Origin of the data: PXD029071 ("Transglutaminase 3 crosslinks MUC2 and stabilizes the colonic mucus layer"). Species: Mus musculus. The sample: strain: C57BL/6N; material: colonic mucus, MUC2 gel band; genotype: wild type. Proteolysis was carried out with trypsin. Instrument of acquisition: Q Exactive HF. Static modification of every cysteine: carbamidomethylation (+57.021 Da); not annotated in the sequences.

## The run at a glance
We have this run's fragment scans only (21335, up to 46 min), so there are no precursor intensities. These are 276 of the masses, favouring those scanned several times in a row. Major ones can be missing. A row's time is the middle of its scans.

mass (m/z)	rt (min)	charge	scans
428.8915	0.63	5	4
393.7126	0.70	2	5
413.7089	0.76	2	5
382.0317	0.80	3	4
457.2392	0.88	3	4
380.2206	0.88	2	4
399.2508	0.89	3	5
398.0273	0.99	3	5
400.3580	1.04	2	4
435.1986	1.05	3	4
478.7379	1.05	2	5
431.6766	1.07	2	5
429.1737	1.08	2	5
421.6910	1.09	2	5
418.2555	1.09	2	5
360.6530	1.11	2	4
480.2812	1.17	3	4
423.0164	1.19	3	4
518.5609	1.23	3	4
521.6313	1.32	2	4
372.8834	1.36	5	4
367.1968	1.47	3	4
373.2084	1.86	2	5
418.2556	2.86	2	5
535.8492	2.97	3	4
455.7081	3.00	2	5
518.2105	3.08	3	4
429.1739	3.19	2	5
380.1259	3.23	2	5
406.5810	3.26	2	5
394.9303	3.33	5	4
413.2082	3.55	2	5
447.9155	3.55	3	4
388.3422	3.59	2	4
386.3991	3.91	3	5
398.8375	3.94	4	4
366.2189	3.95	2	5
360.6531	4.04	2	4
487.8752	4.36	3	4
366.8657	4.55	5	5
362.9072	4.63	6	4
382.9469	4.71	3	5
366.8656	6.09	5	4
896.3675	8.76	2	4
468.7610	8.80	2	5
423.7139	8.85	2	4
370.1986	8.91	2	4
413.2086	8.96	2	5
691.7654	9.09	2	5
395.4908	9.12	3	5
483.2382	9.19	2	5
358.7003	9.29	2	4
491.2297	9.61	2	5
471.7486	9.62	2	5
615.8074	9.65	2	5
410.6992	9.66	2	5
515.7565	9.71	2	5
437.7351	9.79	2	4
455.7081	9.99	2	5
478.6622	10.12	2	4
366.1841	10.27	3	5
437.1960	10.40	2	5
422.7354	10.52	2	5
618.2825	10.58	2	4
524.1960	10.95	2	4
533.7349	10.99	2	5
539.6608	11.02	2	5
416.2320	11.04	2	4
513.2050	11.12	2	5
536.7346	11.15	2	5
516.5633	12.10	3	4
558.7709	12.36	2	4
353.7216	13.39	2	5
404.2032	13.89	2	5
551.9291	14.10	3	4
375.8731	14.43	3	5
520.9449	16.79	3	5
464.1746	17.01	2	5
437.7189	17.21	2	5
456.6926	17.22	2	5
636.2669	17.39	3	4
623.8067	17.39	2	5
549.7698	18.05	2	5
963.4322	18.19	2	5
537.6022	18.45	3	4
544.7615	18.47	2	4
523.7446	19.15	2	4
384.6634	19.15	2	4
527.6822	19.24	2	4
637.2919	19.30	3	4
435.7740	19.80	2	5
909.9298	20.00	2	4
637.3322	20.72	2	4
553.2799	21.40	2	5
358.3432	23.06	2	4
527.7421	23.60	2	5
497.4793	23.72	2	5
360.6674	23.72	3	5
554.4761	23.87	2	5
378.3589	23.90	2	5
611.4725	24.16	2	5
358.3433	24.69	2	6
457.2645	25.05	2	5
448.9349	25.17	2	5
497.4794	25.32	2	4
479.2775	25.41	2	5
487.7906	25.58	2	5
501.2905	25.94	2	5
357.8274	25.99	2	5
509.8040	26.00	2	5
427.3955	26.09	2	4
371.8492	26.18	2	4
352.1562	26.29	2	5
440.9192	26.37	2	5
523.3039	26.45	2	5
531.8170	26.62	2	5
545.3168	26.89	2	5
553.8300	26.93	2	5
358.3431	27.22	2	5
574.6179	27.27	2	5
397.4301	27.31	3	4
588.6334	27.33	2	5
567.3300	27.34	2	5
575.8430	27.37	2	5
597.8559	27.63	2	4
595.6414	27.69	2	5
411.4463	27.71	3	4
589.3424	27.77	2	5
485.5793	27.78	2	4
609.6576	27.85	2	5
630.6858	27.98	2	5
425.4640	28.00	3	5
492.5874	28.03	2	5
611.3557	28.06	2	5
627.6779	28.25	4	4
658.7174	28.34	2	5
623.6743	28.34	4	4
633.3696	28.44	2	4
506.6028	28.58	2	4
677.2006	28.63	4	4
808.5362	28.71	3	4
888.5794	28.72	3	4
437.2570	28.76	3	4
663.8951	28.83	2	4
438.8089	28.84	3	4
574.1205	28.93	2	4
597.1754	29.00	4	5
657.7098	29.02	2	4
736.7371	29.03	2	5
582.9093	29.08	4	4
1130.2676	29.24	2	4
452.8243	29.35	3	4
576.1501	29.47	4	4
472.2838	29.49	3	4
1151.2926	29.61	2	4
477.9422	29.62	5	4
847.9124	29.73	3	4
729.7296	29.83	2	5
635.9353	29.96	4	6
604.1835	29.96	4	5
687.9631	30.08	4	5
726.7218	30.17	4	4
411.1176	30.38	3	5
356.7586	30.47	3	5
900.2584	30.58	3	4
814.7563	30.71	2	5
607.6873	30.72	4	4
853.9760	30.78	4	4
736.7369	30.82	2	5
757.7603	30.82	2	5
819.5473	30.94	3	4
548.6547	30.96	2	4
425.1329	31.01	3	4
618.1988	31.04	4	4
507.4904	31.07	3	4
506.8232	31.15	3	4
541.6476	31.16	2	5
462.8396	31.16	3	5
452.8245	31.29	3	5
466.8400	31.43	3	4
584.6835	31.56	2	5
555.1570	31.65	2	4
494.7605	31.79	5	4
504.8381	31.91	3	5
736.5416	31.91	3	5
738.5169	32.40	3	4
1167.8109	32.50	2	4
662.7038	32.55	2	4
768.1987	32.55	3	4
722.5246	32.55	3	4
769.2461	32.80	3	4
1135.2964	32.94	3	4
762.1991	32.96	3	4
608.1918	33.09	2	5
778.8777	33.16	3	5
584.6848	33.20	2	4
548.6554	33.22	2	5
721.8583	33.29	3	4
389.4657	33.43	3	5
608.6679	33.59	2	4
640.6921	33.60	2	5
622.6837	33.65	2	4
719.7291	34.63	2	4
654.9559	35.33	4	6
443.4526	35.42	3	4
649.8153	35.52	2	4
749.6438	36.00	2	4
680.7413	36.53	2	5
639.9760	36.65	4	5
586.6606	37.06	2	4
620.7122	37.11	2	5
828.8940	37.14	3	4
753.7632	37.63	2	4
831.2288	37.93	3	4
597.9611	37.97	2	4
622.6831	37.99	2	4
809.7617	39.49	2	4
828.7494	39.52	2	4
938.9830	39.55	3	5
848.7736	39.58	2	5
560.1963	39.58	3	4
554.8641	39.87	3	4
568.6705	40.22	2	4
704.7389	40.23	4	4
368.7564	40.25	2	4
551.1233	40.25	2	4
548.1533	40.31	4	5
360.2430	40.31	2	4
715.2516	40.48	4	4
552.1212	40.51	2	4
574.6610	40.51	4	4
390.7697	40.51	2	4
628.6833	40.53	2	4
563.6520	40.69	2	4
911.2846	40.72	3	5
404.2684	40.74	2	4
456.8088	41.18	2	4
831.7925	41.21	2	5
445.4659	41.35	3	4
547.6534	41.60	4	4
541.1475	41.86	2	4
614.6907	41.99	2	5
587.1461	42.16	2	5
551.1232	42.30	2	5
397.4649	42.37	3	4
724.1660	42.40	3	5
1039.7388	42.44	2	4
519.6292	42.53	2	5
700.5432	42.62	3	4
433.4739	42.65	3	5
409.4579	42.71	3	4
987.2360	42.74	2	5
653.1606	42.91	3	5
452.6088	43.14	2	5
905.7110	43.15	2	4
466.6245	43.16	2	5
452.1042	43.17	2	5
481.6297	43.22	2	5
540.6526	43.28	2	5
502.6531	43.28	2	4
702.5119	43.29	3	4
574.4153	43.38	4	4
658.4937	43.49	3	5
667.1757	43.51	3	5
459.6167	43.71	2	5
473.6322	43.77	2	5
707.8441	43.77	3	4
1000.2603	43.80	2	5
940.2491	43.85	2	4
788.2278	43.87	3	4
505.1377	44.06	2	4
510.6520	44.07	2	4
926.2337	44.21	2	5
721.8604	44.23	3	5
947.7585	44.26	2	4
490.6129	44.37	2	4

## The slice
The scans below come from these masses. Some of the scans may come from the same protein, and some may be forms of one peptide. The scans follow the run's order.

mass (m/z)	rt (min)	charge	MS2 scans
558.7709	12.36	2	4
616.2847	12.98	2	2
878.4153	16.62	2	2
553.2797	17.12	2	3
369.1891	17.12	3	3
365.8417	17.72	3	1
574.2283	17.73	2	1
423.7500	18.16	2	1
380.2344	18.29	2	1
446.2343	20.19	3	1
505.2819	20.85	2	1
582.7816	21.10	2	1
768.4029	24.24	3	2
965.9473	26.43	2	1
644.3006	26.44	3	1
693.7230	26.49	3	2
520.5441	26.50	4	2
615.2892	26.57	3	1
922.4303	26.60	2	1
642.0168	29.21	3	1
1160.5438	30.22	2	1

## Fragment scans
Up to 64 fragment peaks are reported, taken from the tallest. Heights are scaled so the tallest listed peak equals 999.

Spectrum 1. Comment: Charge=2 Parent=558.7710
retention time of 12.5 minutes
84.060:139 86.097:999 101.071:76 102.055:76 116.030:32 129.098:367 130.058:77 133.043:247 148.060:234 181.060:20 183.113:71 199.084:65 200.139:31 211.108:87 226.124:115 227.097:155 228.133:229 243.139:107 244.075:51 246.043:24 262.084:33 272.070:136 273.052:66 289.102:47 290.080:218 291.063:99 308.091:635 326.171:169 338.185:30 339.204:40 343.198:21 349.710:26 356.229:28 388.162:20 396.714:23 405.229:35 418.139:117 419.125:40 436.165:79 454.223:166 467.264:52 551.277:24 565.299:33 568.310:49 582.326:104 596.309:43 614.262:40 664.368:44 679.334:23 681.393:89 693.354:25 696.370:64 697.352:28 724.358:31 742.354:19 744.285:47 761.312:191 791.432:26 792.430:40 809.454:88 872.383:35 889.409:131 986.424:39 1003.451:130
Fragment annotation: 148.060 = y1+; 308.091 = y2+; 761.312 = y6+; 889.409 = y7+; 1003.451 = y8+; 228.133 = b2+; 356.229 = b3+; 582.326 = b5+; 681.393 = b6+; 809.454 = b7+; 405.229 = b7++; 290.080 = y2-H2O+; 418.139 = y3-H2O+; 419.125 = y3-NH3+; 744.285 = y6-NH3+; 872.383 = y7-NH3+; 986.424 = y8-NH3+; 211.108 = b2-NH3+; 339.204 = b3-NH3+; 565.299 = b5-NH3+; 664.368 = b6-NH3+; 792.430 = b7-NH3+; 396.714 = b7-NH3++; 200.139 = a2+; 326.171 = internal-PEV; 388.162 = internal-VQC; 614.262 = internal-PEVQC; 86.097 = imm. L/I; 101.071 = imm. Q; 102.055 = imm. E; 133.043 = imm. C(cam)
Peptide candidates:
* INKPEVQCE | 99%

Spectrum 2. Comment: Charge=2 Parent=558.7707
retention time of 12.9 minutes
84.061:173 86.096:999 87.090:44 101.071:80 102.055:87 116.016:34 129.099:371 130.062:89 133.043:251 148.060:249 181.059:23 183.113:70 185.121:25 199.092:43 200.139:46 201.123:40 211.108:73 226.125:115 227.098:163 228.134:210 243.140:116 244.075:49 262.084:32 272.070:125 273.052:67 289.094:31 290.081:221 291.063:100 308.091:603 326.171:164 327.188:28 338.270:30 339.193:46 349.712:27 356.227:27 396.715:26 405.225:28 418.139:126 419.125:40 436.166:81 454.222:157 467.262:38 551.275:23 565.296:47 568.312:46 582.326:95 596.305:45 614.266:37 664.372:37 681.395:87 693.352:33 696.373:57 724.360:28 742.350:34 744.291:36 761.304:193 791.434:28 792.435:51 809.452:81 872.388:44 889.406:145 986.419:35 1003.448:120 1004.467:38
The same precursor as scan 1 and at about the same time. Recurring here: that scan's b6+, b7+, b7++, y1+, y2+, y6+, y7+ and y8+.
Fragment annotation: 148.060 = y1+; 308.091 = y2+; 761.304 = y6+; 889.406 = y7+; 1003.448 = y8+; 228.134 = b2+; 356.227 = b3+; 582.326 = b5+; 681.395 = b6+; 809.452 = b7+; 405.225 = b7++; 290.081 = y2-H2O+; 418.139 = y3-H2O+; 419.125 = y3-NH3+; 744.291 = y6-NH3+; 872.388 = y7-NH3+; 986.419 = y8-NH3+; 211.108 = b2-NH3+; 565.296 = b5-NH3+; 664.372 = b6-NH3+; 791.434 = b7-H2O+; 792.435 = b7-NH3+; 396.715 = b7-NH3++; 200.139 = a2+; 289.094 = internal-QC; 326.171 = internal-PEV; 86.096 = imm. L/I; 101.071 = imm. Q; 102.055 = imm. E; 133.043 = imm. C(cam)
Peptide candidates:
* INKPEVQCE | 99%

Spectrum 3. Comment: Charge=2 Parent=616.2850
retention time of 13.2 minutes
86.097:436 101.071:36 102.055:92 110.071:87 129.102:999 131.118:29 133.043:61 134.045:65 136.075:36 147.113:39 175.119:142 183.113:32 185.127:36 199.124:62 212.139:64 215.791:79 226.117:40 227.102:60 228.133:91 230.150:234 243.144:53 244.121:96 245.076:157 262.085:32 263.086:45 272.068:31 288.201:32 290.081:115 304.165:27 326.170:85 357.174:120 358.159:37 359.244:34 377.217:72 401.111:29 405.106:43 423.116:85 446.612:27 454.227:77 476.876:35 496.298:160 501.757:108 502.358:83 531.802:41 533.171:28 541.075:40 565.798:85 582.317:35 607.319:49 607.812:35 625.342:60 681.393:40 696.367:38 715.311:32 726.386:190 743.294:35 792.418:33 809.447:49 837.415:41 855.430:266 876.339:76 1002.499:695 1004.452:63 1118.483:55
Relative to scan 1, the neutral mass is about 115.03 Da heavier. Shared peaks include that scan's b2+, b5+, b6+ and b7+. Shifted by that mass: that scan's y1+ to 263.086 (y2+ here), y2+ to 423.116 (y3+ here), y6+ to 876.339 (y7+ here), y8+ to 1118.483 (y9+ here).
Fragment annotation: 134.045 = y1+; 263.086 = y2+; 423.116 = y3+; 876.339 = y7+; 1118.483 = y9+; 228.133 = b2+; 582.317 = b5+; 681.393 = b6+; 809.447 = b7+; 245.076 = y2-H2O+; 405.106 = y3-H2O+; 533.171 = y4-H2O+; 792.418 = b7-NH3+; 326.170 = internal-PEV; 357.174 = internal-EVQ; 454.227 = internal-PEVQ; 86.097 = imm. L/I; 101.071 = imm. Q; 102.055 = imm. E; 133.043 = imm. C(cam)
Peptide candidates:
* INKPEVQCED | 99%

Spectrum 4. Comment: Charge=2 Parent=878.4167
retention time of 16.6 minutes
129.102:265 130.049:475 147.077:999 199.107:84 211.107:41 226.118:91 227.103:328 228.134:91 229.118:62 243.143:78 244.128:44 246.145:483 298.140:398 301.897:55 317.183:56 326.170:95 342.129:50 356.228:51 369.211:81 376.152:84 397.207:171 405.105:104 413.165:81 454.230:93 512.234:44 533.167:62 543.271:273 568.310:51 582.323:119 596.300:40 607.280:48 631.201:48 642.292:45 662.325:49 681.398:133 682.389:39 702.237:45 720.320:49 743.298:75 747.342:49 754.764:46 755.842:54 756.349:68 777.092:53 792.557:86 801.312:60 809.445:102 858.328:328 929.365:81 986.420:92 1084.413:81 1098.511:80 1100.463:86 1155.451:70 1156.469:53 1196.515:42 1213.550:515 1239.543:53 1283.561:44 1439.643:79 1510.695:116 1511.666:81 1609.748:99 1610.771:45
Against scan 3, this peptide measures about 524.26 Da heavier. Recurring here: scan 3's b2+, b5+, b6+ and b7+.
Fragment annotation: 147.077 = y1+; 246.145 = y2+; 317.183 = y3+; 543.271 = y5+; 228.134 = b2+; 356.228 = b3+; 582.323 = b5+; 681.398 = b6+; 809.445 = b7+; 1098.511 = b9+; 1213.550 = b10+; 607.280 = b10++; 1439.643 = b12+; 720.320 = b12++; 1510.695 = b13+; 755.842 = b13++; 1609.748 = b14+; 130.049 = y1-NH3+; 229.118 = y2-NH3+; 929.365 = y8-H2O+; 1511.666 = y13-NH3+; 756.349 = y13-NH3++; 211.107 = b2-NH3+; 1196.515 = b10-NH3+; 747.342 = b13-NH3++; 199.107 = internal-PE-CO; 227.103 = internal-PE; 243.143 = internal-NK; 298.140 = internal-PEA; 326.170 = internal-PEV; 342.129 = internal-EDP; 397.207 = internal-PEAV; 405.105 = internal-CED; 413.165 = internal-DPEA; 454.230 = internal-PEVQ; 533.167 = internal-QCED; 743.298 = internal-PEVQCE
Peptide candidates:
* INKPEVQCEDPEAVQ | 99%

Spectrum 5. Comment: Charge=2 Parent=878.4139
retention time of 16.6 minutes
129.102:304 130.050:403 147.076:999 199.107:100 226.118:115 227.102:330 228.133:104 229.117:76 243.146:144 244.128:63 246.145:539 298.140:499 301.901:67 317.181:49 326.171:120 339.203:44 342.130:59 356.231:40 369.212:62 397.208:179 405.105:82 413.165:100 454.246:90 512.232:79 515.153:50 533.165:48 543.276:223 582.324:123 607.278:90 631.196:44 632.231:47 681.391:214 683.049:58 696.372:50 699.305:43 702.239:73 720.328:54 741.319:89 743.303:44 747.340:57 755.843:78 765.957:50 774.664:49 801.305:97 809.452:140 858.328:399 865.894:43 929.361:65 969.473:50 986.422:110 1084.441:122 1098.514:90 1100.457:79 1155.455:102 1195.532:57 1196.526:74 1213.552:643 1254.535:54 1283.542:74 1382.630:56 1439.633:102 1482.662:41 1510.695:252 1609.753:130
The same precursor as scan 4 and at about the same time. Recurring here: that scan's b12++, b13+, b13++, b14+, y1+, y2+, y3+ and y5+.
Fragment annotation: 147.076 = y1+; 246.145 = y2+; 317.181 = y3+; 543.276 = y5+; 228.133 = b2+; 356.231 = b3+; 582.324 = b5+; 681.391 = b6+; 809.452 = b7+; 969.473 = b8+; 1098.514 = b9+; 1213.552 = b10+; 607.278 = b10++; 1439.633 = b12+; 720.328 = b12++; 1510.695 = b13+; 755.843 = b13++; 1609.753 = b14+; 130.050 = y1-NH3+; 229.117 = y2-NH3+; 929.361 = y8-H2O+; 339.203 = b3-NH3+; 1195.532 = b10-H2O+; 1196.526 = b10-NH3+; 747.340 = b13-NH3++; 199.107 = internal-PE-CO; 227.102 = internal-PE; 243.146 = internal-NK; 298.140 = internal-PEA; 326.171 = internal-PEV; 342.130 = internal-EDP; 397.208 = internal-PEAV; 405.105 = internal-CED; 413.165 = internal-DPEA; 533.165 = internal-QCED; 743.303 = internal-PEVQCE
Peptide candidates:
* INKPEVQCEDPEAVQ | 99%

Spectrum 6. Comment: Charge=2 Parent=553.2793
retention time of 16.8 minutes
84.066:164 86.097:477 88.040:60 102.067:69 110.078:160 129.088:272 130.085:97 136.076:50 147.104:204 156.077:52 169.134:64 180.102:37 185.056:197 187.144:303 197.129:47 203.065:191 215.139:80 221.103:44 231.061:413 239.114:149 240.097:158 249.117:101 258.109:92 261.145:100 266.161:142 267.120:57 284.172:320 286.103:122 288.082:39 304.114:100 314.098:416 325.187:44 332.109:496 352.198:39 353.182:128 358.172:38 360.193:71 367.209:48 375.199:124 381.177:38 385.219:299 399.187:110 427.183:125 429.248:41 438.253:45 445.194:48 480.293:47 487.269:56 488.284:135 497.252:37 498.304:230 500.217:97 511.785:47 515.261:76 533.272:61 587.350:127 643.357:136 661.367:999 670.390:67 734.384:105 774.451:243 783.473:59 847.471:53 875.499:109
Fragment annotation: 284.172 = y2+; 385.219 = y3+; 498.304 = y4+; 661.367 = y5+; 774.451 = y6+; 875.499 = y7+; 438.253 = y7++; 231.061 = b2+; 332.109 = b3+; 445.194 = b4+; 130.085 = y1-NH3+; 266.161 = y2-H2O+; 367.209 = y3-H2O+; 480.293 = y4-H2O+; 643.357 = y5-H2O+; 429.248 = y7-H2O++; 314.098 = b3-H2O+; 427.183 = b4-H2O+; 88.040 = a1+; 203.065 = a2+; 304.114 = a3+; 187.144 = internal-TI-CO; 197.129 = internal-TI-H2O; 215.139 = internal-TI; 221.103 = internal-TH-H2O; 239.114 = internal-TH; 352.198 = internal-LTH; 515.261 = internal-YLTH; 86.097 = imm. L/I; 136.076 = imm. Y
Peptide candidates:
* DDTIYLTHK | 99%

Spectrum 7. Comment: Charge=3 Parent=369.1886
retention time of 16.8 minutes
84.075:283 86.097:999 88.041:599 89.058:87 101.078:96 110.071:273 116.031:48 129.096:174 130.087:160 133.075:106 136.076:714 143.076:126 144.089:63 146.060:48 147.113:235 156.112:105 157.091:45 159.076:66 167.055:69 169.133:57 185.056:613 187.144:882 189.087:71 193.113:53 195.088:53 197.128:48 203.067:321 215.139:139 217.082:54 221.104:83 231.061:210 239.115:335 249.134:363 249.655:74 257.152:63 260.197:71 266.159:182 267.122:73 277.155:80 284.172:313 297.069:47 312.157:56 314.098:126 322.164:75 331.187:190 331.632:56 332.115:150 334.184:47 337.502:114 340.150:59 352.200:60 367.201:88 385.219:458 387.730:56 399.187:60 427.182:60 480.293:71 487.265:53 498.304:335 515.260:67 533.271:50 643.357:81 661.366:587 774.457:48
The same neutral mass as scan 6, in a different charge state and at about the same time. Shared peaks include scan 6's b2+, y2+, y3+, y4+, y5+ and y6+.
Fragment annotation: 147.113 = y1+; 284.172 = y2+; 385.219 = y3+; 193.113 = y3++; 498.304 = y4+; 249.655 = y4++; 661.366 = y5+; 331.187 = y5++; 774.457 = y6+; 387.730 = y6++; 231.061 = b2+; 130.087 = y1-NH3+; 266.159 = y2-H2O+; 480.293 = y4-H2O+; 643.357 = y5-H2O+; 314.098 = b3-H2O+; 427.182 = b4-H2O+; 88.041 = a1+; 203.067 = a2+; 187.144 = internal-TI-CO; 189.087 = internal-DT-CO; 197.128 = internal-TI-H2O; 215.139 = internal-TI; 217.082 = internal-DT; 221.104 = internal-TH-H2O; 239.115 = internal-TH; 277.155 = internal-IY; 352.200 = internal-LTH; 515.260 = internal-YLTH; 86.097 = imm. L/I; 110.071 = imm. H; 136.076 = imm. Y
Peptide candidates:
* DDTIYLTHK | 99%

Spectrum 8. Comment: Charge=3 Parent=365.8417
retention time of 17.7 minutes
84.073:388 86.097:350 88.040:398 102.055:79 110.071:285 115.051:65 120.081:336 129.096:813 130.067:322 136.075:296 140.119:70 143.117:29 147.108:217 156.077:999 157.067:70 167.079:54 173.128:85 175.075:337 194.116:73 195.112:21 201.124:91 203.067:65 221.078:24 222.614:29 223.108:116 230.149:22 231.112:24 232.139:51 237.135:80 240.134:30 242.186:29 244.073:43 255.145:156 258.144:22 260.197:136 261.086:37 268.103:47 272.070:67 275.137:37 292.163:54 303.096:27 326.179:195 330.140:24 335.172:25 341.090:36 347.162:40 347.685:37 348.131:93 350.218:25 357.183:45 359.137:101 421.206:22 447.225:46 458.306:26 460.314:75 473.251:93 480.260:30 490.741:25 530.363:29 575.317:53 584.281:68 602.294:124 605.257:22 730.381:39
Fragment annotation: 156.077 = y1+; 255.145 = y2+; 326.179 = y3+; 473.251 = y4+; 602.294 = y5+; 730.381 = y6+; 447.225 = y7++; 490.741 = y8++; 203.067 = b2+; 237.135 = y2-H2O+; 584.281 = y5-H2O+; 357.183 = y6-NH3++; 605.257 = b5-H2O+; 88.040 = a1+; 230.149 = internal-KE-CO; 240.134 = internal-KE-H2O; 258.144 = internal-KE; 292.163 = internal-YK; 421.206 = internal-YKE; 102.055 = imm. E; 110.071 = imm. H; 120.081 = imm. F; 136.075 = imm. Y
Peptide candidates:
* DSYKEFAVH | 99%

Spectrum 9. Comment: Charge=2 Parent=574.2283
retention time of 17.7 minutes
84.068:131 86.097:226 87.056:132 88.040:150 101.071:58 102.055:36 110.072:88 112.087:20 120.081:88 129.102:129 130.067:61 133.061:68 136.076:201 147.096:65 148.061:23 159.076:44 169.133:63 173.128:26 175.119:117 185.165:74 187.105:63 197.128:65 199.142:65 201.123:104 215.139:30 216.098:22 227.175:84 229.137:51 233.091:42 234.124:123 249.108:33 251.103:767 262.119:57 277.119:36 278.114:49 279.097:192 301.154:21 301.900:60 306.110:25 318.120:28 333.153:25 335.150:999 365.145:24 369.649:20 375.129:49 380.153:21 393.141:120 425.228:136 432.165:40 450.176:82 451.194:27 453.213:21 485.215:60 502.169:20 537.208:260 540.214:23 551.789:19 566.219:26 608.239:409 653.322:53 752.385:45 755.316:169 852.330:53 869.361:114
Fragment annotation: 175.119 = y1+; 335.150 = y2+; 450.176 = y3+; 537.208 = y4+; 608.239 = y5+; 755.316 = y6+; 869.361 = y7+; 279.097 = b2+; 393.141 = b3+; 540.214 = b4+; 318.120 = y2-NH3+; 432.165 = y3-H2O+; 369.649 = y6-NH3++; 852.330 = y7-NH3+; 375.129 = b3-H2O+; 88.040 = a1+; 251.103 = a2+; 365.145 = a3+; 159.076 = internal-AS; 234.124 = internal-NF-CO; 262.119 = internal-NF; 278.114 = internal-YN; 333.153 = internal-NFA; 87.056 = imm. N; 112.087 = imm. R-NH3; 120.081 = imm. F; 136.076 = imm. Y
Peptide candidates:
* DYNFASDCR | 99%

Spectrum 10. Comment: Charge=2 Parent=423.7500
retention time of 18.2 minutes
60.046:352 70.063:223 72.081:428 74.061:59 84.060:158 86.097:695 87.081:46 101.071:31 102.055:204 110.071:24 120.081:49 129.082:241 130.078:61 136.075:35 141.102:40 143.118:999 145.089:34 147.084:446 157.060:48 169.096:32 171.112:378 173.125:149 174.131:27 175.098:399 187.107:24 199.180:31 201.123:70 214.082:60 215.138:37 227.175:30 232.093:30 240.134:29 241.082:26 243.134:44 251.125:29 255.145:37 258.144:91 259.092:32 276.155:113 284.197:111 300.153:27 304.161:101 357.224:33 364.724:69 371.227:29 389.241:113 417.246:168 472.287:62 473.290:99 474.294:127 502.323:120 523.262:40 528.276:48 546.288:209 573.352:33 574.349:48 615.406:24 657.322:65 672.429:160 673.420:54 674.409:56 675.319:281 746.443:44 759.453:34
Fragment annotation: 276.155 = y2+; 389.241 = y3+; 502.323 = y4+; 615.406 = y5+; 672.429 = y6+; 759.453 = y7+; 232.093 = b3+; 258.144 = y2-H2O+; 371.227 = y3-H2O+; 157.060 = b2-H2O+; 214.082 = b3-H2O+; 60.046 = a1+; 284.197 = internal-GLL; 86.097 = imm. L/I; 102.055 = imm. E
Peptide candidates:
* SSGLLIEK | 90%

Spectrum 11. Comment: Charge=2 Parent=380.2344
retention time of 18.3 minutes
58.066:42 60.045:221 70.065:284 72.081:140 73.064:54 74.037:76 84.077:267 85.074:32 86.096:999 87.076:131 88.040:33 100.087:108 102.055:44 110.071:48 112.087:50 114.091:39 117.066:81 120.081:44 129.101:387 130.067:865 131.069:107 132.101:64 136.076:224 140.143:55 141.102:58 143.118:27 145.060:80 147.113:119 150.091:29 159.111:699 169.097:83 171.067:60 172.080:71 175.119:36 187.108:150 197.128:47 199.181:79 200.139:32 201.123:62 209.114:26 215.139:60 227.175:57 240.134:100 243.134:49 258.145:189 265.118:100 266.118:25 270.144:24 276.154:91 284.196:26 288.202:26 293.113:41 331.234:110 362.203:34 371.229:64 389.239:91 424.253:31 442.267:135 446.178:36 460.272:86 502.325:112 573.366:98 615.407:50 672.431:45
Compared with scan 10, this peptide measures about 87.03 Da lighter. Shared peaks include that scan's y2+, y3+, y4+, y5+ and y6+. Shifted by that mass: that scan's b3+ to 145.060 (b2+ here).
Fragment annotation: 147.113 = y1+; 276.154 = y2+; 389.239 = y3+; 502.325 = y4+; 615.407 = y5+; 672.431 = y6+; 145.060 = b2+; 258.145 = b3+; 371.229 = b4+; 129.101 = y1-H2O+; 240.134 = b3-H2O+; 60.045 = a1+; 117.066 = a2+; 284.196 = internal-GLL; 86.096 = imm. L/I; 102.055 = imm. E
Peptide candidates:
* SGLLIEK | 99%

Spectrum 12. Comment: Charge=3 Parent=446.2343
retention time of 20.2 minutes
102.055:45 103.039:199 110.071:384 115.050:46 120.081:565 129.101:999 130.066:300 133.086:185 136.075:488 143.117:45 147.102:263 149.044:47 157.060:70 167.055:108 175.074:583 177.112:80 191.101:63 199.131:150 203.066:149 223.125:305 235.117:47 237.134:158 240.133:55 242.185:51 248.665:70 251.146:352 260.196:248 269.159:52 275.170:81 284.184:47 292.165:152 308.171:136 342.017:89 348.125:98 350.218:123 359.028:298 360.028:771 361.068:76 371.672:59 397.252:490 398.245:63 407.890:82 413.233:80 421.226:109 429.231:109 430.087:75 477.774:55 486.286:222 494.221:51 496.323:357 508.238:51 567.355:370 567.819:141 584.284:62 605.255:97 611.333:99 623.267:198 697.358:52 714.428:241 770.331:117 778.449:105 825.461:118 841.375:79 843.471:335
Relative to scan 8, the neutral mass is about 241.18 Da heavier. Shared peaks include scan 8's b2+. Moved by the same mass: scan 8's y1+ to 397.252 (y3+ here), y2+ to 496.323 (y4+ here), y3+ to 567.355 (y5+ here), y4+ to 714.428 (y6+ here), y5+ to 843.471 (y7+ here).
Fragment annotation: 260.196 = y2+; 397.252 = y3+; 199.131 = y3++; 496.323 = y4+; 248.665 = y4++; 567.355 = y5+; 284.184 = y5++; 714.428 = y6+; 843.471 = y7+; 486.286 = y8++; 567.819 = y9++; 611.333 = y10++; 407.890 = y10+++; 203.066 = b2+; 494.221 = b4+; 623.267 = b5+; 770.331 = b6+; 841.375 = b7+; 129.101 = y1-H2O+; 242.185 = y2-H2O+; 825.461 = y7-H2O+; 413.233 = y7-H2O++; 477.774 = y8-NH3++; 605.255 = b5-H2O+; 237.134 = internal-VH; 292.165 = internal-YK; 308.171 = internal-AVH; 350.218 = internal-VHL; 508.238 = internal-SYKE; 102.055 = imm. E; 110.071 = imm. H; 120.081 = imm. F; 136.075 = imm. Y
Peptide candidates:
* DSYKEFAVHLK | 99%

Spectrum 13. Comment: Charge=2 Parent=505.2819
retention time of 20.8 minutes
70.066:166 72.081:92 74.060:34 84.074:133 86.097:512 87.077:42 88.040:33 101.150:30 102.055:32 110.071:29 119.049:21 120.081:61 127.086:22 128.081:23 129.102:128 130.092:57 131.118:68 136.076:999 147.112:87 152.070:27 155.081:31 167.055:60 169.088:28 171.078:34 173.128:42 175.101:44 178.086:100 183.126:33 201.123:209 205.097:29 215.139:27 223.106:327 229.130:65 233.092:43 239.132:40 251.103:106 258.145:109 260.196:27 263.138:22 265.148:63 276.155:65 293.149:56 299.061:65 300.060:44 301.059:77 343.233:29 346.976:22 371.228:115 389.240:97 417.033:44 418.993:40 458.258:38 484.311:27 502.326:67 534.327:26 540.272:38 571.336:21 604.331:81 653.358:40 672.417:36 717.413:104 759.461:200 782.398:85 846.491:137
Against scan 10, the neutral mass is about 163.06 Da heavier. The peaks in common include scan 10's y2+, y3+, y4+ and y7+.
Fragment annotation: 147.112 = y1+; 276.155 = y2+; 389.240 = y3+; 502.326 = y4+; 759.461 = y7+; 846.491 = y8+; 251.103 = b2+; 129.102 = y1-H2O+; 258.145 = y2-H2O+; 371.228 = y3-H2O+; 484.311 = y4-H2O+; 233.092 = b2-H2O+; 223.106 = a2+; 86.097 = imm. L/I; 102.055 = imm. E; 136.076 = imm. Y
Peptide candidates:
* YSSGLLIEK | 99%

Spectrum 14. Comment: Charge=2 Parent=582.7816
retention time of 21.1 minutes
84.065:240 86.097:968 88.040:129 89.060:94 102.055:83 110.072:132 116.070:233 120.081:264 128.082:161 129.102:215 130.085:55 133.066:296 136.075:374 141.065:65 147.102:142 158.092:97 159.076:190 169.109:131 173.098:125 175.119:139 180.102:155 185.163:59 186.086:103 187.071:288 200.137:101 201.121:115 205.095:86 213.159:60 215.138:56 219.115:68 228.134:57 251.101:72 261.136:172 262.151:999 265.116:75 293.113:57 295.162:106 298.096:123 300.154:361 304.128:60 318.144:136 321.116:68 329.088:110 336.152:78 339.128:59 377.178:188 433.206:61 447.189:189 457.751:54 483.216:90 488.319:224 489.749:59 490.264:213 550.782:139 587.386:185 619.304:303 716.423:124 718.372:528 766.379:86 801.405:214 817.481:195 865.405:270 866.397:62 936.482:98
Fragment annotation: 175.119 = y1+; 262.151 = y2+; 377.178 = y3+; 490.264 = y4+; 619.304 = y5+; 718.372 = y6+; 865.405 = y7+; 433.206 = y7++; 489.749 = y8++; 187.071 = b2+; 300.154 = b3+; 447.189 = b4+; 158.092 = y1-NH3+; 801.405 = y7-CH4SO+; 457.751 = y8-CH4SO++; 88.040 = a1+; 159.076 = a2+; 550.782 = precursor-CH4SO++; 86.097 = imm. L/I; 102.055 = imm. E
Peptide candidates:
* DALM[+15.9949]VELDSR | 99%

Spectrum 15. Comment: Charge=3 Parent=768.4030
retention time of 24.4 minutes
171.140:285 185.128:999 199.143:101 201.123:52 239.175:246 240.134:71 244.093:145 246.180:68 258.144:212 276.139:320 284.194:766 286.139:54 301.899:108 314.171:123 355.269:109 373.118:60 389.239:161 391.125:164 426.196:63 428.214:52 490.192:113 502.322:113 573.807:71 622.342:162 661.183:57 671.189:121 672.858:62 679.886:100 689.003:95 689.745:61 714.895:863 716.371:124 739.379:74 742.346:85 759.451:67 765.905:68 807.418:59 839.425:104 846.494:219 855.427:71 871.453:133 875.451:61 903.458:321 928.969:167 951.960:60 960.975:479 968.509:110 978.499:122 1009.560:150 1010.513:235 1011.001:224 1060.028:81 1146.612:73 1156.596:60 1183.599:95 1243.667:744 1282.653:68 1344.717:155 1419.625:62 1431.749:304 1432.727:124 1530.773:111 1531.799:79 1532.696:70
Relative to scan 13, the neutral mass is about 1293.64 Da heavier. The peaks in common include scan 13's y3+, y4+, y7+ and y8+.
Fragment annotation: 389.239 = y3+; 502.322 = y4+; 759.451 = y7+; 846.494 = y8+; 1009.560 = y9+; 1146.612 = y10+; 573.807 = y10++; 1243.667 = y11+; 622.342 = y11++; 1344.717 = y12+; 672.858 = y12++; 1431.749 = y13+; 716.371 = y13++; 765.905 = y14++; 839.425 = y15++; 903.458 = y17++; 960.975 = y18++; 1010.513 = y19++; 1060.028 = y20++; 185.128 = b2+; 284.194 = b3+; 258.144 = y2-H2O+; 871.453 = y17-CH4SO++; 928.969 = y18-CH4SO++; 951.960 = y18-H2O++; 978.499 = y19-CH4SO++; 855.427 = b9-NH3+; 199.143 = internal-VV; 244.093 = internal-N[+0.9840]GA; 286.139 = internal-STP; 314.171 = internal-VVN[+0.9840]; 391.125 = internal-N[+0.9840]GAM[+15.9949]
Peptide candidates:
* LAVVN[+0.9840]GAM[+15.9949]VSTPHYSSGLLIEK | 99%

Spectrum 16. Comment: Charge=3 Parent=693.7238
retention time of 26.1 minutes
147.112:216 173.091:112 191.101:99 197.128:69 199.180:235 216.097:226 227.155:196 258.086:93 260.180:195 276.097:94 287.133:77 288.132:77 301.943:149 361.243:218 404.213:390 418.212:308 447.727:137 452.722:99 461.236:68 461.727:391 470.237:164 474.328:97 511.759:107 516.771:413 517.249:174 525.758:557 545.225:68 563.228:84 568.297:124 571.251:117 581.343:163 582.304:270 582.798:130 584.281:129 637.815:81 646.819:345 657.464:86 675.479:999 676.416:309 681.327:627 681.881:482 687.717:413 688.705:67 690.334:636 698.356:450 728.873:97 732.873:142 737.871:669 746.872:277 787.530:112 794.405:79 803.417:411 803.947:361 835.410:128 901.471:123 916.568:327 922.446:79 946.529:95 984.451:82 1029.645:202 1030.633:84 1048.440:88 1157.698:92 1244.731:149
Fragment annotation: 147.112 = y1+; 361.243 = y3+; 474.328 = y4+; 787.530 = y7+; 916.568 = y8+; 1029.645 = y9+; 1157.698 = y10+; 1244.731 = y11+; 698.356 = b8+; 835.410 = b9+; 418.212 = b9++; 922.446 = b10+; 461.727 = b10++; 525.758 = b11++; 582.304 = b12++; 646.819 = b13++; 690.334 = b14++; 746.872 = b15++; 803.417 = b16++; 681.327 = b8-NH3+; 452.722 = b10-H2O++; 517.249 = b11-NH3++; 637.815 = b13-H2O++; 737.871 = b15-H2O++; 794.405 = b16-H2O++; 901.471 = b18-H2O++; 687.717 = precursor-H2O+++; 216.097 = internal-SQ
Peptide candidates:
* RGLGEAGGHSQIESILITIK | 99%

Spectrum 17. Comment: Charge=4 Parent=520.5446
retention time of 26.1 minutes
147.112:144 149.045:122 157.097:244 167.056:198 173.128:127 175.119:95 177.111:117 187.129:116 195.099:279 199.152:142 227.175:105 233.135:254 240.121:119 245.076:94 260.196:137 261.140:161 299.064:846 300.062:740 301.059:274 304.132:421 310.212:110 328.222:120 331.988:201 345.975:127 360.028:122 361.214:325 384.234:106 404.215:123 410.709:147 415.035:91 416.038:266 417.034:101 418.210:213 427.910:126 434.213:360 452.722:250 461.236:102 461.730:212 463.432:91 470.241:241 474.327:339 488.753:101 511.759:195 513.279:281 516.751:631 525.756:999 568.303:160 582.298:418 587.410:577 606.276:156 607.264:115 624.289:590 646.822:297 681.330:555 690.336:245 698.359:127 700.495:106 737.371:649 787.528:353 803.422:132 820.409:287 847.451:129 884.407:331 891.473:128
Same neutral mass as scan 16, in a different charge state and at about the same time. The peaks in common include that scan's b11++, b12++, b13++, b14++, b16++, y1+, y4+ and y7+.
Fragment annotation: 147.112 = y1+; 260.196 = y2+; 474.327 = y4+; 587.410 = y5+; 700.495 = y6+; 787.528 = y7+; 384.234 = b4+; 513.279 = b5+; 698.359 = b8+; 418.210 = b9++; 461.730 = b10++; 525.756 = b11++; 582.298 = b12++; 646.822 = b13++; 690.336 = b14++; 803.422 = b16++; 681.330 = b8-NH3+; 452.722 = b10-H2O++; 516.751 = b11-H2O++; 310.212 = internal-LIT-H2O; 328.222 = internal-LIT
Peptide candidates:
* RGLGEAGGHSQIESILITIK | 99%

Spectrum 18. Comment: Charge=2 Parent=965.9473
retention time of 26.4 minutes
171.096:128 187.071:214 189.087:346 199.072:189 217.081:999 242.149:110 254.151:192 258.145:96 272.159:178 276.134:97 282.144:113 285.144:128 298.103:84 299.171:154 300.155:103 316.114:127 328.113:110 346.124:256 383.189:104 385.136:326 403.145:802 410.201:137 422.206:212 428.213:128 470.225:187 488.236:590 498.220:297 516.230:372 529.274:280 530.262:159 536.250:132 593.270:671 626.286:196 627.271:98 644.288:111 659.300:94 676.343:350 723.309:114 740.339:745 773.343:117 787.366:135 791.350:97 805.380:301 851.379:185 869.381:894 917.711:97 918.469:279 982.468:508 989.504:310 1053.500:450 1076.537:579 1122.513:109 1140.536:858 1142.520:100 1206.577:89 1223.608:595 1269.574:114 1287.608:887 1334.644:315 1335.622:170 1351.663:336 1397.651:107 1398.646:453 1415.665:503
Fragment annotation: 422.206 = y3+; 536.250 = y4+; 593.270 = y5+; 740.339 = y6+; 869.381 = y7+; 982.468 = y8+; 1053.500 = y9+; 1140.536 = y10+; 1287.608 = y11+; 1415.665 = y12+; 217.081 = b2+; 346.124 = b3+; 403.145 = b4+; 516.230 = b5+; 644.288 = b6+; 791.350 = b7+; 258.145 = y2-NH3+; 529.274 = y5-CH4SO+; 676.343 = y6-CH4SO+; 723.309 = y6-NH3+; 805.380 = y7-CH4SO+; 851.379 = y7-H2O+; 918.469 = y8-CH4SO+; 989.504 = y9-CH4SO+; 1076.537 = y10-CH4SO+; 1223.608 = y11-CH4SO+; 1351.663 = y12-CH4SO+; 1397.651 = y12-H2O+; 1398.646 = y12-NH3+; 199.072 = b2-H2O+; 328.113 = b3-H2O+; 385.136 = b4-H2O+; 498.220 = b5-H2O+; 773.343 = b7-H2O+; 189.087 = a2+; 488.236 = a5+; 187.071 = internal-EG; 242.149 = internal-IQ; 254.151 = internal-SAI-H2O; 272.159 = internal-SAI; 276.134 = internal-QF; 282.144 = internal-EGI-H2O; 298.103 = internal-EEG-H2O; 299.171 = internal-GIQ; 300.155 = internal-EGI; 316.114 = internal-EEG; 428.213 = internal-EGIQ
Peptide candidates:
* SEEGIQFSAIEFGNM[+15.9949]QK | 99%

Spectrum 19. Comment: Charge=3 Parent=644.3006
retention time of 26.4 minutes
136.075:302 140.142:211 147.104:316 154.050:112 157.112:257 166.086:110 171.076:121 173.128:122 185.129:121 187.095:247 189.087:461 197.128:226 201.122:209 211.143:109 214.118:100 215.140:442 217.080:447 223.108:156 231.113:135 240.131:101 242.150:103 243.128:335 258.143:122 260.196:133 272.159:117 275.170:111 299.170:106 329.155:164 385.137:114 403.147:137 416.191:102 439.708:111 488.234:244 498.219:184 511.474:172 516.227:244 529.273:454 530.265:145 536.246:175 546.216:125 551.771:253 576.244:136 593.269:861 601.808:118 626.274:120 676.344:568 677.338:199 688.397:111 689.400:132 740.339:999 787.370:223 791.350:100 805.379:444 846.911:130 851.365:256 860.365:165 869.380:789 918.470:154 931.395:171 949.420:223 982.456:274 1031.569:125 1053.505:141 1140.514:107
The same neutral mass as scan 18, at another charge and at about the same time. Shared peaks include scan 18's b7+, y4+, y5+, y6+, y7+, y8+, y9+ and y10+.
Fragment annotation: 275.170 = y2+; 536.246 = y4+; 593.269 = y5+; 740.339 = y6+; 869.380 = y7+; 982.456 = y8+; 1053.505 = y9+; 1140.514 = y10+; 217.080 = b2+; 403.147 = b4+; 516.227 = b5+; 791.350 = b7+; 949.420 = b9+; 258.143 = y2-NH3+; 529.273 = y5-CH4SO+; 576.244 = y5-NH3+; 805.379 = y7-CH4SO+; 851.365 = y7-H2O+; 385.137 = b4-H2O+; 498.219 = b5-H2O+; 626.274 = b6-H2O+; 860.365 = b8-H2O+; 931.395 = b9-H2O+; 189.087 = a2+; 488.234 = a5+; 185.129 = internal-AI; 242.150 = internal-IQ; 272.159 = internal-SAI; 299.170 = internal-GIQ
Peptide candidates:
* SEEGIQFSAIEFGNM[+15.9949]QK | 99%

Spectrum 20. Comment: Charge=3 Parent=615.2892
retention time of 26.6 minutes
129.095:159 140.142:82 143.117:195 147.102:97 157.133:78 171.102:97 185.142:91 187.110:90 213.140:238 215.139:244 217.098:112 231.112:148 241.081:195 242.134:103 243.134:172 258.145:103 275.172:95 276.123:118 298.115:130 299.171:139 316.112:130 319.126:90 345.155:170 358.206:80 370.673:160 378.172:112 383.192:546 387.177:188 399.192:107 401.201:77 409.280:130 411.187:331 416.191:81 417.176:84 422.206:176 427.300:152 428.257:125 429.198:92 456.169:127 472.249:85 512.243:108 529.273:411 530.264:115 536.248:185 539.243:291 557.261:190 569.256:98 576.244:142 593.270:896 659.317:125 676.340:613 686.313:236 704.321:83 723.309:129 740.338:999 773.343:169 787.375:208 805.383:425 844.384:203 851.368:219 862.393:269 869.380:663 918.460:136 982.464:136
Compared with scan 19, the neutral mass is about 87.03 Da lighter. Shared peaks include that scan's y2+, y4+, y5+, y6+, y7+ and y8+. Shifted by that mass: scan 19's b4+ to 316.112 (b3+ here), b5+ to 429.198 (b4+ here), b7+ to 704.321 (b6+ here), b9+ to 862.393 (b8+ here).
Fragment annotation: 275.172 = y2+; 422.206 = y3+; 536.248 = y4+; 593.270 = y5+; 740.338 = y6+; 370.673 = y6++; 869.380 = y7+; 982.464 = y8+; 316.112 = b3+; 429.198 = b4+; 557.261 = b5+; 704.321 = b6+; 862.393 = b8+; 258.145 = y2-NH3+; 358.206 = y3-CH4SO+; 472.249 = y4-CH4SO+; 529.273 = y5-CH4SO+; 576.244 = y5-NH3+; 676.340 = y6-CH4SO+; 723.309 = y6-NH3+; 805.383 = y7-CH4SO+; 851.368 = y7-H2O+; 918.460 = y8-CH4SO+; 241.081 = b2-H2O+; 411.187 = b4-H2O+; 539.243 = b5-H2O+; 686.313 = b6-H2O+; 773.343 = b7-H2O+; 844.384 = b8-H2O+; 401.201 = a4+; 215.139 = internal-IE-CO; 243.134 = internal-IE; 299.171 = internal-GIQ
Peptide candidates:
* EEGIQFSAIEFGNM[+15.9949]QK | 99%

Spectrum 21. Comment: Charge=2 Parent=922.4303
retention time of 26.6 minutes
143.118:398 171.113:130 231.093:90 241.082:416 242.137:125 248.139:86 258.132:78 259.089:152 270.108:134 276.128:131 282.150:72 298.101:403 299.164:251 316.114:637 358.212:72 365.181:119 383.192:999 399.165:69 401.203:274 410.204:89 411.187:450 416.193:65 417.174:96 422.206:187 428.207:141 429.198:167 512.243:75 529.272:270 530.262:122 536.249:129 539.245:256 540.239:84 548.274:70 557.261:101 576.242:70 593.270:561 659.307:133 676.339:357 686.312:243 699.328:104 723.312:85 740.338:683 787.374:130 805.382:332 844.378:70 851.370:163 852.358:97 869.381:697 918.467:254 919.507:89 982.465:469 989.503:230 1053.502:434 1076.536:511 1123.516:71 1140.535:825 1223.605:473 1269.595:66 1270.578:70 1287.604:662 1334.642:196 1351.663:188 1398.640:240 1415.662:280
Same neutral mass as scan 20, at another charge and at about the same time. Recurring here: that scan's b4+, b5+, y3+, y4+, y5+, y6+, y7+ and y8+.
Fragment annotation: 422.206 = y3+; 536.249 = y4+; 593.270 = y5+; 740.338 = y6+; 869.381 = y7+; 982.465 = y8+; 1053.502 = y9+; 1140.535 = y10+; 1287.604 = y11+; 1415.662 = y12+; 259.089 = b2+; 316.114 = b3+; 429.198 = b4+; 557.261 = b5+; 529.272 = y5-CH4SO+; 576.242 = y5-NH3+; 676.339 = y6-CH4SO+; 723.312 = y6-NH3+; 805.382 = y7-CH4SO+; 851.370 = y7-H2O+; 852.358 = y7-NH3+; 918.467 = y8-CH4SO+; 989.503 = y9-CH4SO+; 1076.536 = y10-CH4SO+; 1123.516 = y10-NH3+; 1223.605 = y11-CH4SO+; 1269.595 = y11-H2O+; 1270.578 = y11-NH3+; 1351.663 = y12-CH4SO+; 1398.640 = y12-NH3+; 699.328 = y12-H2O++; 241.082 = b2-H2O+; 298.101 = b3-H2O+; 411.187 = b4-H2O+; 539.245 = b5-H2O+; 686.312 = b6-H2O+; 844.378 = b8-H2O+; 401.203 = a4+; 143.118 = internal-GI-CO; 171.113 = internal-GI
Peptide candidates:
* EEGIQFSAIEFGNM[+15.9949]QK | 99%

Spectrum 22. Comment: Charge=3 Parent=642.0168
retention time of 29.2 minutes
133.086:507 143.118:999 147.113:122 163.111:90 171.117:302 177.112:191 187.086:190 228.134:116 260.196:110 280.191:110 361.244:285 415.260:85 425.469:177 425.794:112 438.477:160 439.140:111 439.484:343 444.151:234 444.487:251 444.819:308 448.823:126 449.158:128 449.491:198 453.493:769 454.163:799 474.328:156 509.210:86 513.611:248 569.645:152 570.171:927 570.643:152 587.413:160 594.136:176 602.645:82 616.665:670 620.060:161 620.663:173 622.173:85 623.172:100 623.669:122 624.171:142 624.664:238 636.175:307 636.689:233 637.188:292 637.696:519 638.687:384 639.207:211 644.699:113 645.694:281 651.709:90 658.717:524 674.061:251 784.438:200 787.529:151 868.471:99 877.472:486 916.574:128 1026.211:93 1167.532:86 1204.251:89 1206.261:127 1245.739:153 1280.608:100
Compared with scan 17, the neutral mass is about 155.12 Da lighter. Recurring here: scan 17's y1+, y2+, y4+, y5+ and y7+.
Fragment annotation: 147.113 = y1+; 260.196 = y2+; 361.244 = y3+; 474.328 = y4+; 587.413 = y5+; 787.529 = y7+; 916.574 = y8+; 1245.739 = y11+; 784.438 = y15++; 877.472 = y17++; 228.134 = b3+; 868.471 = y17-H2O++; 143.118 = a2+
Peptide candidates:
* GLGEAGGHSQ[+0.9840]IESILITIK | 95%

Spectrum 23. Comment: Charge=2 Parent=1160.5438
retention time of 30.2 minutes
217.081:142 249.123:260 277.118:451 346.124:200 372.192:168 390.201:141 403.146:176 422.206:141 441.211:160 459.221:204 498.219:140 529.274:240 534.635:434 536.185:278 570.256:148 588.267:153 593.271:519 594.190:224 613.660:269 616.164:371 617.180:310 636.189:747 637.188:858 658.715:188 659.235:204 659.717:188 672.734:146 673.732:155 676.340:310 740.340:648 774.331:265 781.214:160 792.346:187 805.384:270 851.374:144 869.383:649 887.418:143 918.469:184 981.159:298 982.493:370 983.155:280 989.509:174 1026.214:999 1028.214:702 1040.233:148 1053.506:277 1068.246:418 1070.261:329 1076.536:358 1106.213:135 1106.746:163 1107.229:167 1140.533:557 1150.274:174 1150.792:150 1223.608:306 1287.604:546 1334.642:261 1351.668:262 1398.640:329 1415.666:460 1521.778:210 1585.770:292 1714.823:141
Compared with scan 18, this peptide measures about 389.19 Da heavier. Shared peaks include scan 18's y3+, y5+, y6+, y7+, y9+, y10+, y11+ and y12+. Moved by the same mass: that scan's b4+ to 792.346 (b7+ here).
Fragment annotation: 422.206 = y3+; 593.271 = y5+; 740.340 = y6+; 869.383 = y7+; 1053.506 = y9+; 1140.533 = y10+; 1287.604 = y11+; 1415.666 = y12+; 1585.770 = y14+; 1714.823 = y15+; 277.118 = b2+; 390.201 = b3+; 792.346 = b7+; 529.274 = y5-CH4SO+; 676.340 = y6-CH4SO+; 805.384 = y7-CH4SO+; 851.374 = y7-H2O+; 918.469 = y8-CH4SO+; 989.509 = y9-CH4SO+; 1076.536 = y10-CH4SO+; 1223.608 = y11-CH4SO+; 1351.668 = y12-CH4SO+; 1398.640 = y12-NH3+; 1521.778 = y14-CH4SO+; 372.192 = b3-H2O+; 459.221 = b4-H2O+; 588.267 = b5-H2O+; 774.331 = b7-H2O+; 887.418 = b8-H2O+; 249.123 = a2+; 346.124 = internal-SEE; 403.146 = internal-SEEG
Peptide candidates:
* EFLSEEGIQFSAIEFGNM[+15.9949]QK | 99%

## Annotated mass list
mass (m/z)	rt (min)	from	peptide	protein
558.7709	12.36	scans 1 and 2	INKPEVQCE	Muc2
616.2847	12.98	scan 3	INKPEVQCED	Muc2
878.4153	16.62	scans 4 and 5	INKPEVQCEDPEAVQ	Muc2
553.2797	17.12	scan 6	DDTIYLTHK	Muc2
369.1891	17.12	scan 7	DDTIYLTHK	Muc2
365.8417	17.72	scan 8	DSYKEFAVH	Muc2
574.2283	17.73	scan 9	DYNFASDCR	Muc2
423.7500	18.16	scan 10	SSGLLIEK	Muc2
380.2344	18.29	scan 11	SGLLIEK	Muc2
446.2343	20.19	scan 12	DSYKEFAVHLK	Muc2
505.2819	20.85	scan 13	YSSGLLIEK	Muc2
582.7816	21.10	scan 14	DALM[+15.9949]VELDSR	Muc2
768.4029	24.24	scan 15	LAVVN[+0.9840]GAM[+15.9949]VSTPHYSSGLLIEK	Muc2
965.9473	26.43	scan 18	SEEGIQFSAIEFGNM[+15.9949]QK	Muc2
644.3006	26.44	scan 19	SEEGIQFSAIEFGNM[+15.9949]QK	Muc2
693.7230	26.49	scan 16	RGLGEAGGHSQIESILITIK	Muc2
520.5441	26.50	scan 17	RGLGEAGGHSQIESILITIK	Muc2
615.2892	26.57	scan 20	EEGIQFSAIEFGNM[+15.9949]QK	Muc2
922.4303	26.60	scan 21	EEGIQFSAIEFGNM[+15.9949]QK	Muc2
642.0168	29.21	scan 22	GLGEAGGHSQ[+0.9840]IESILITIK	Muc2
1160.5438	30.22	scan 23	EFLSEEGIQFSAIEFGNM[+15.9949]QK	Muc2

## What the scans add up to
- Scans 1, 2, 3, 4, 5, 6, 7, 8, 9, 10, 11, 12, 13, 14, 15, 16, 17, 18, 19, 20, 21, 22 and 23: 17 peptides of Mucin-2 (Muc2, Q80Z19). These scans cover residues 57-127, 148-157 and 177-211 of its 4576 residues.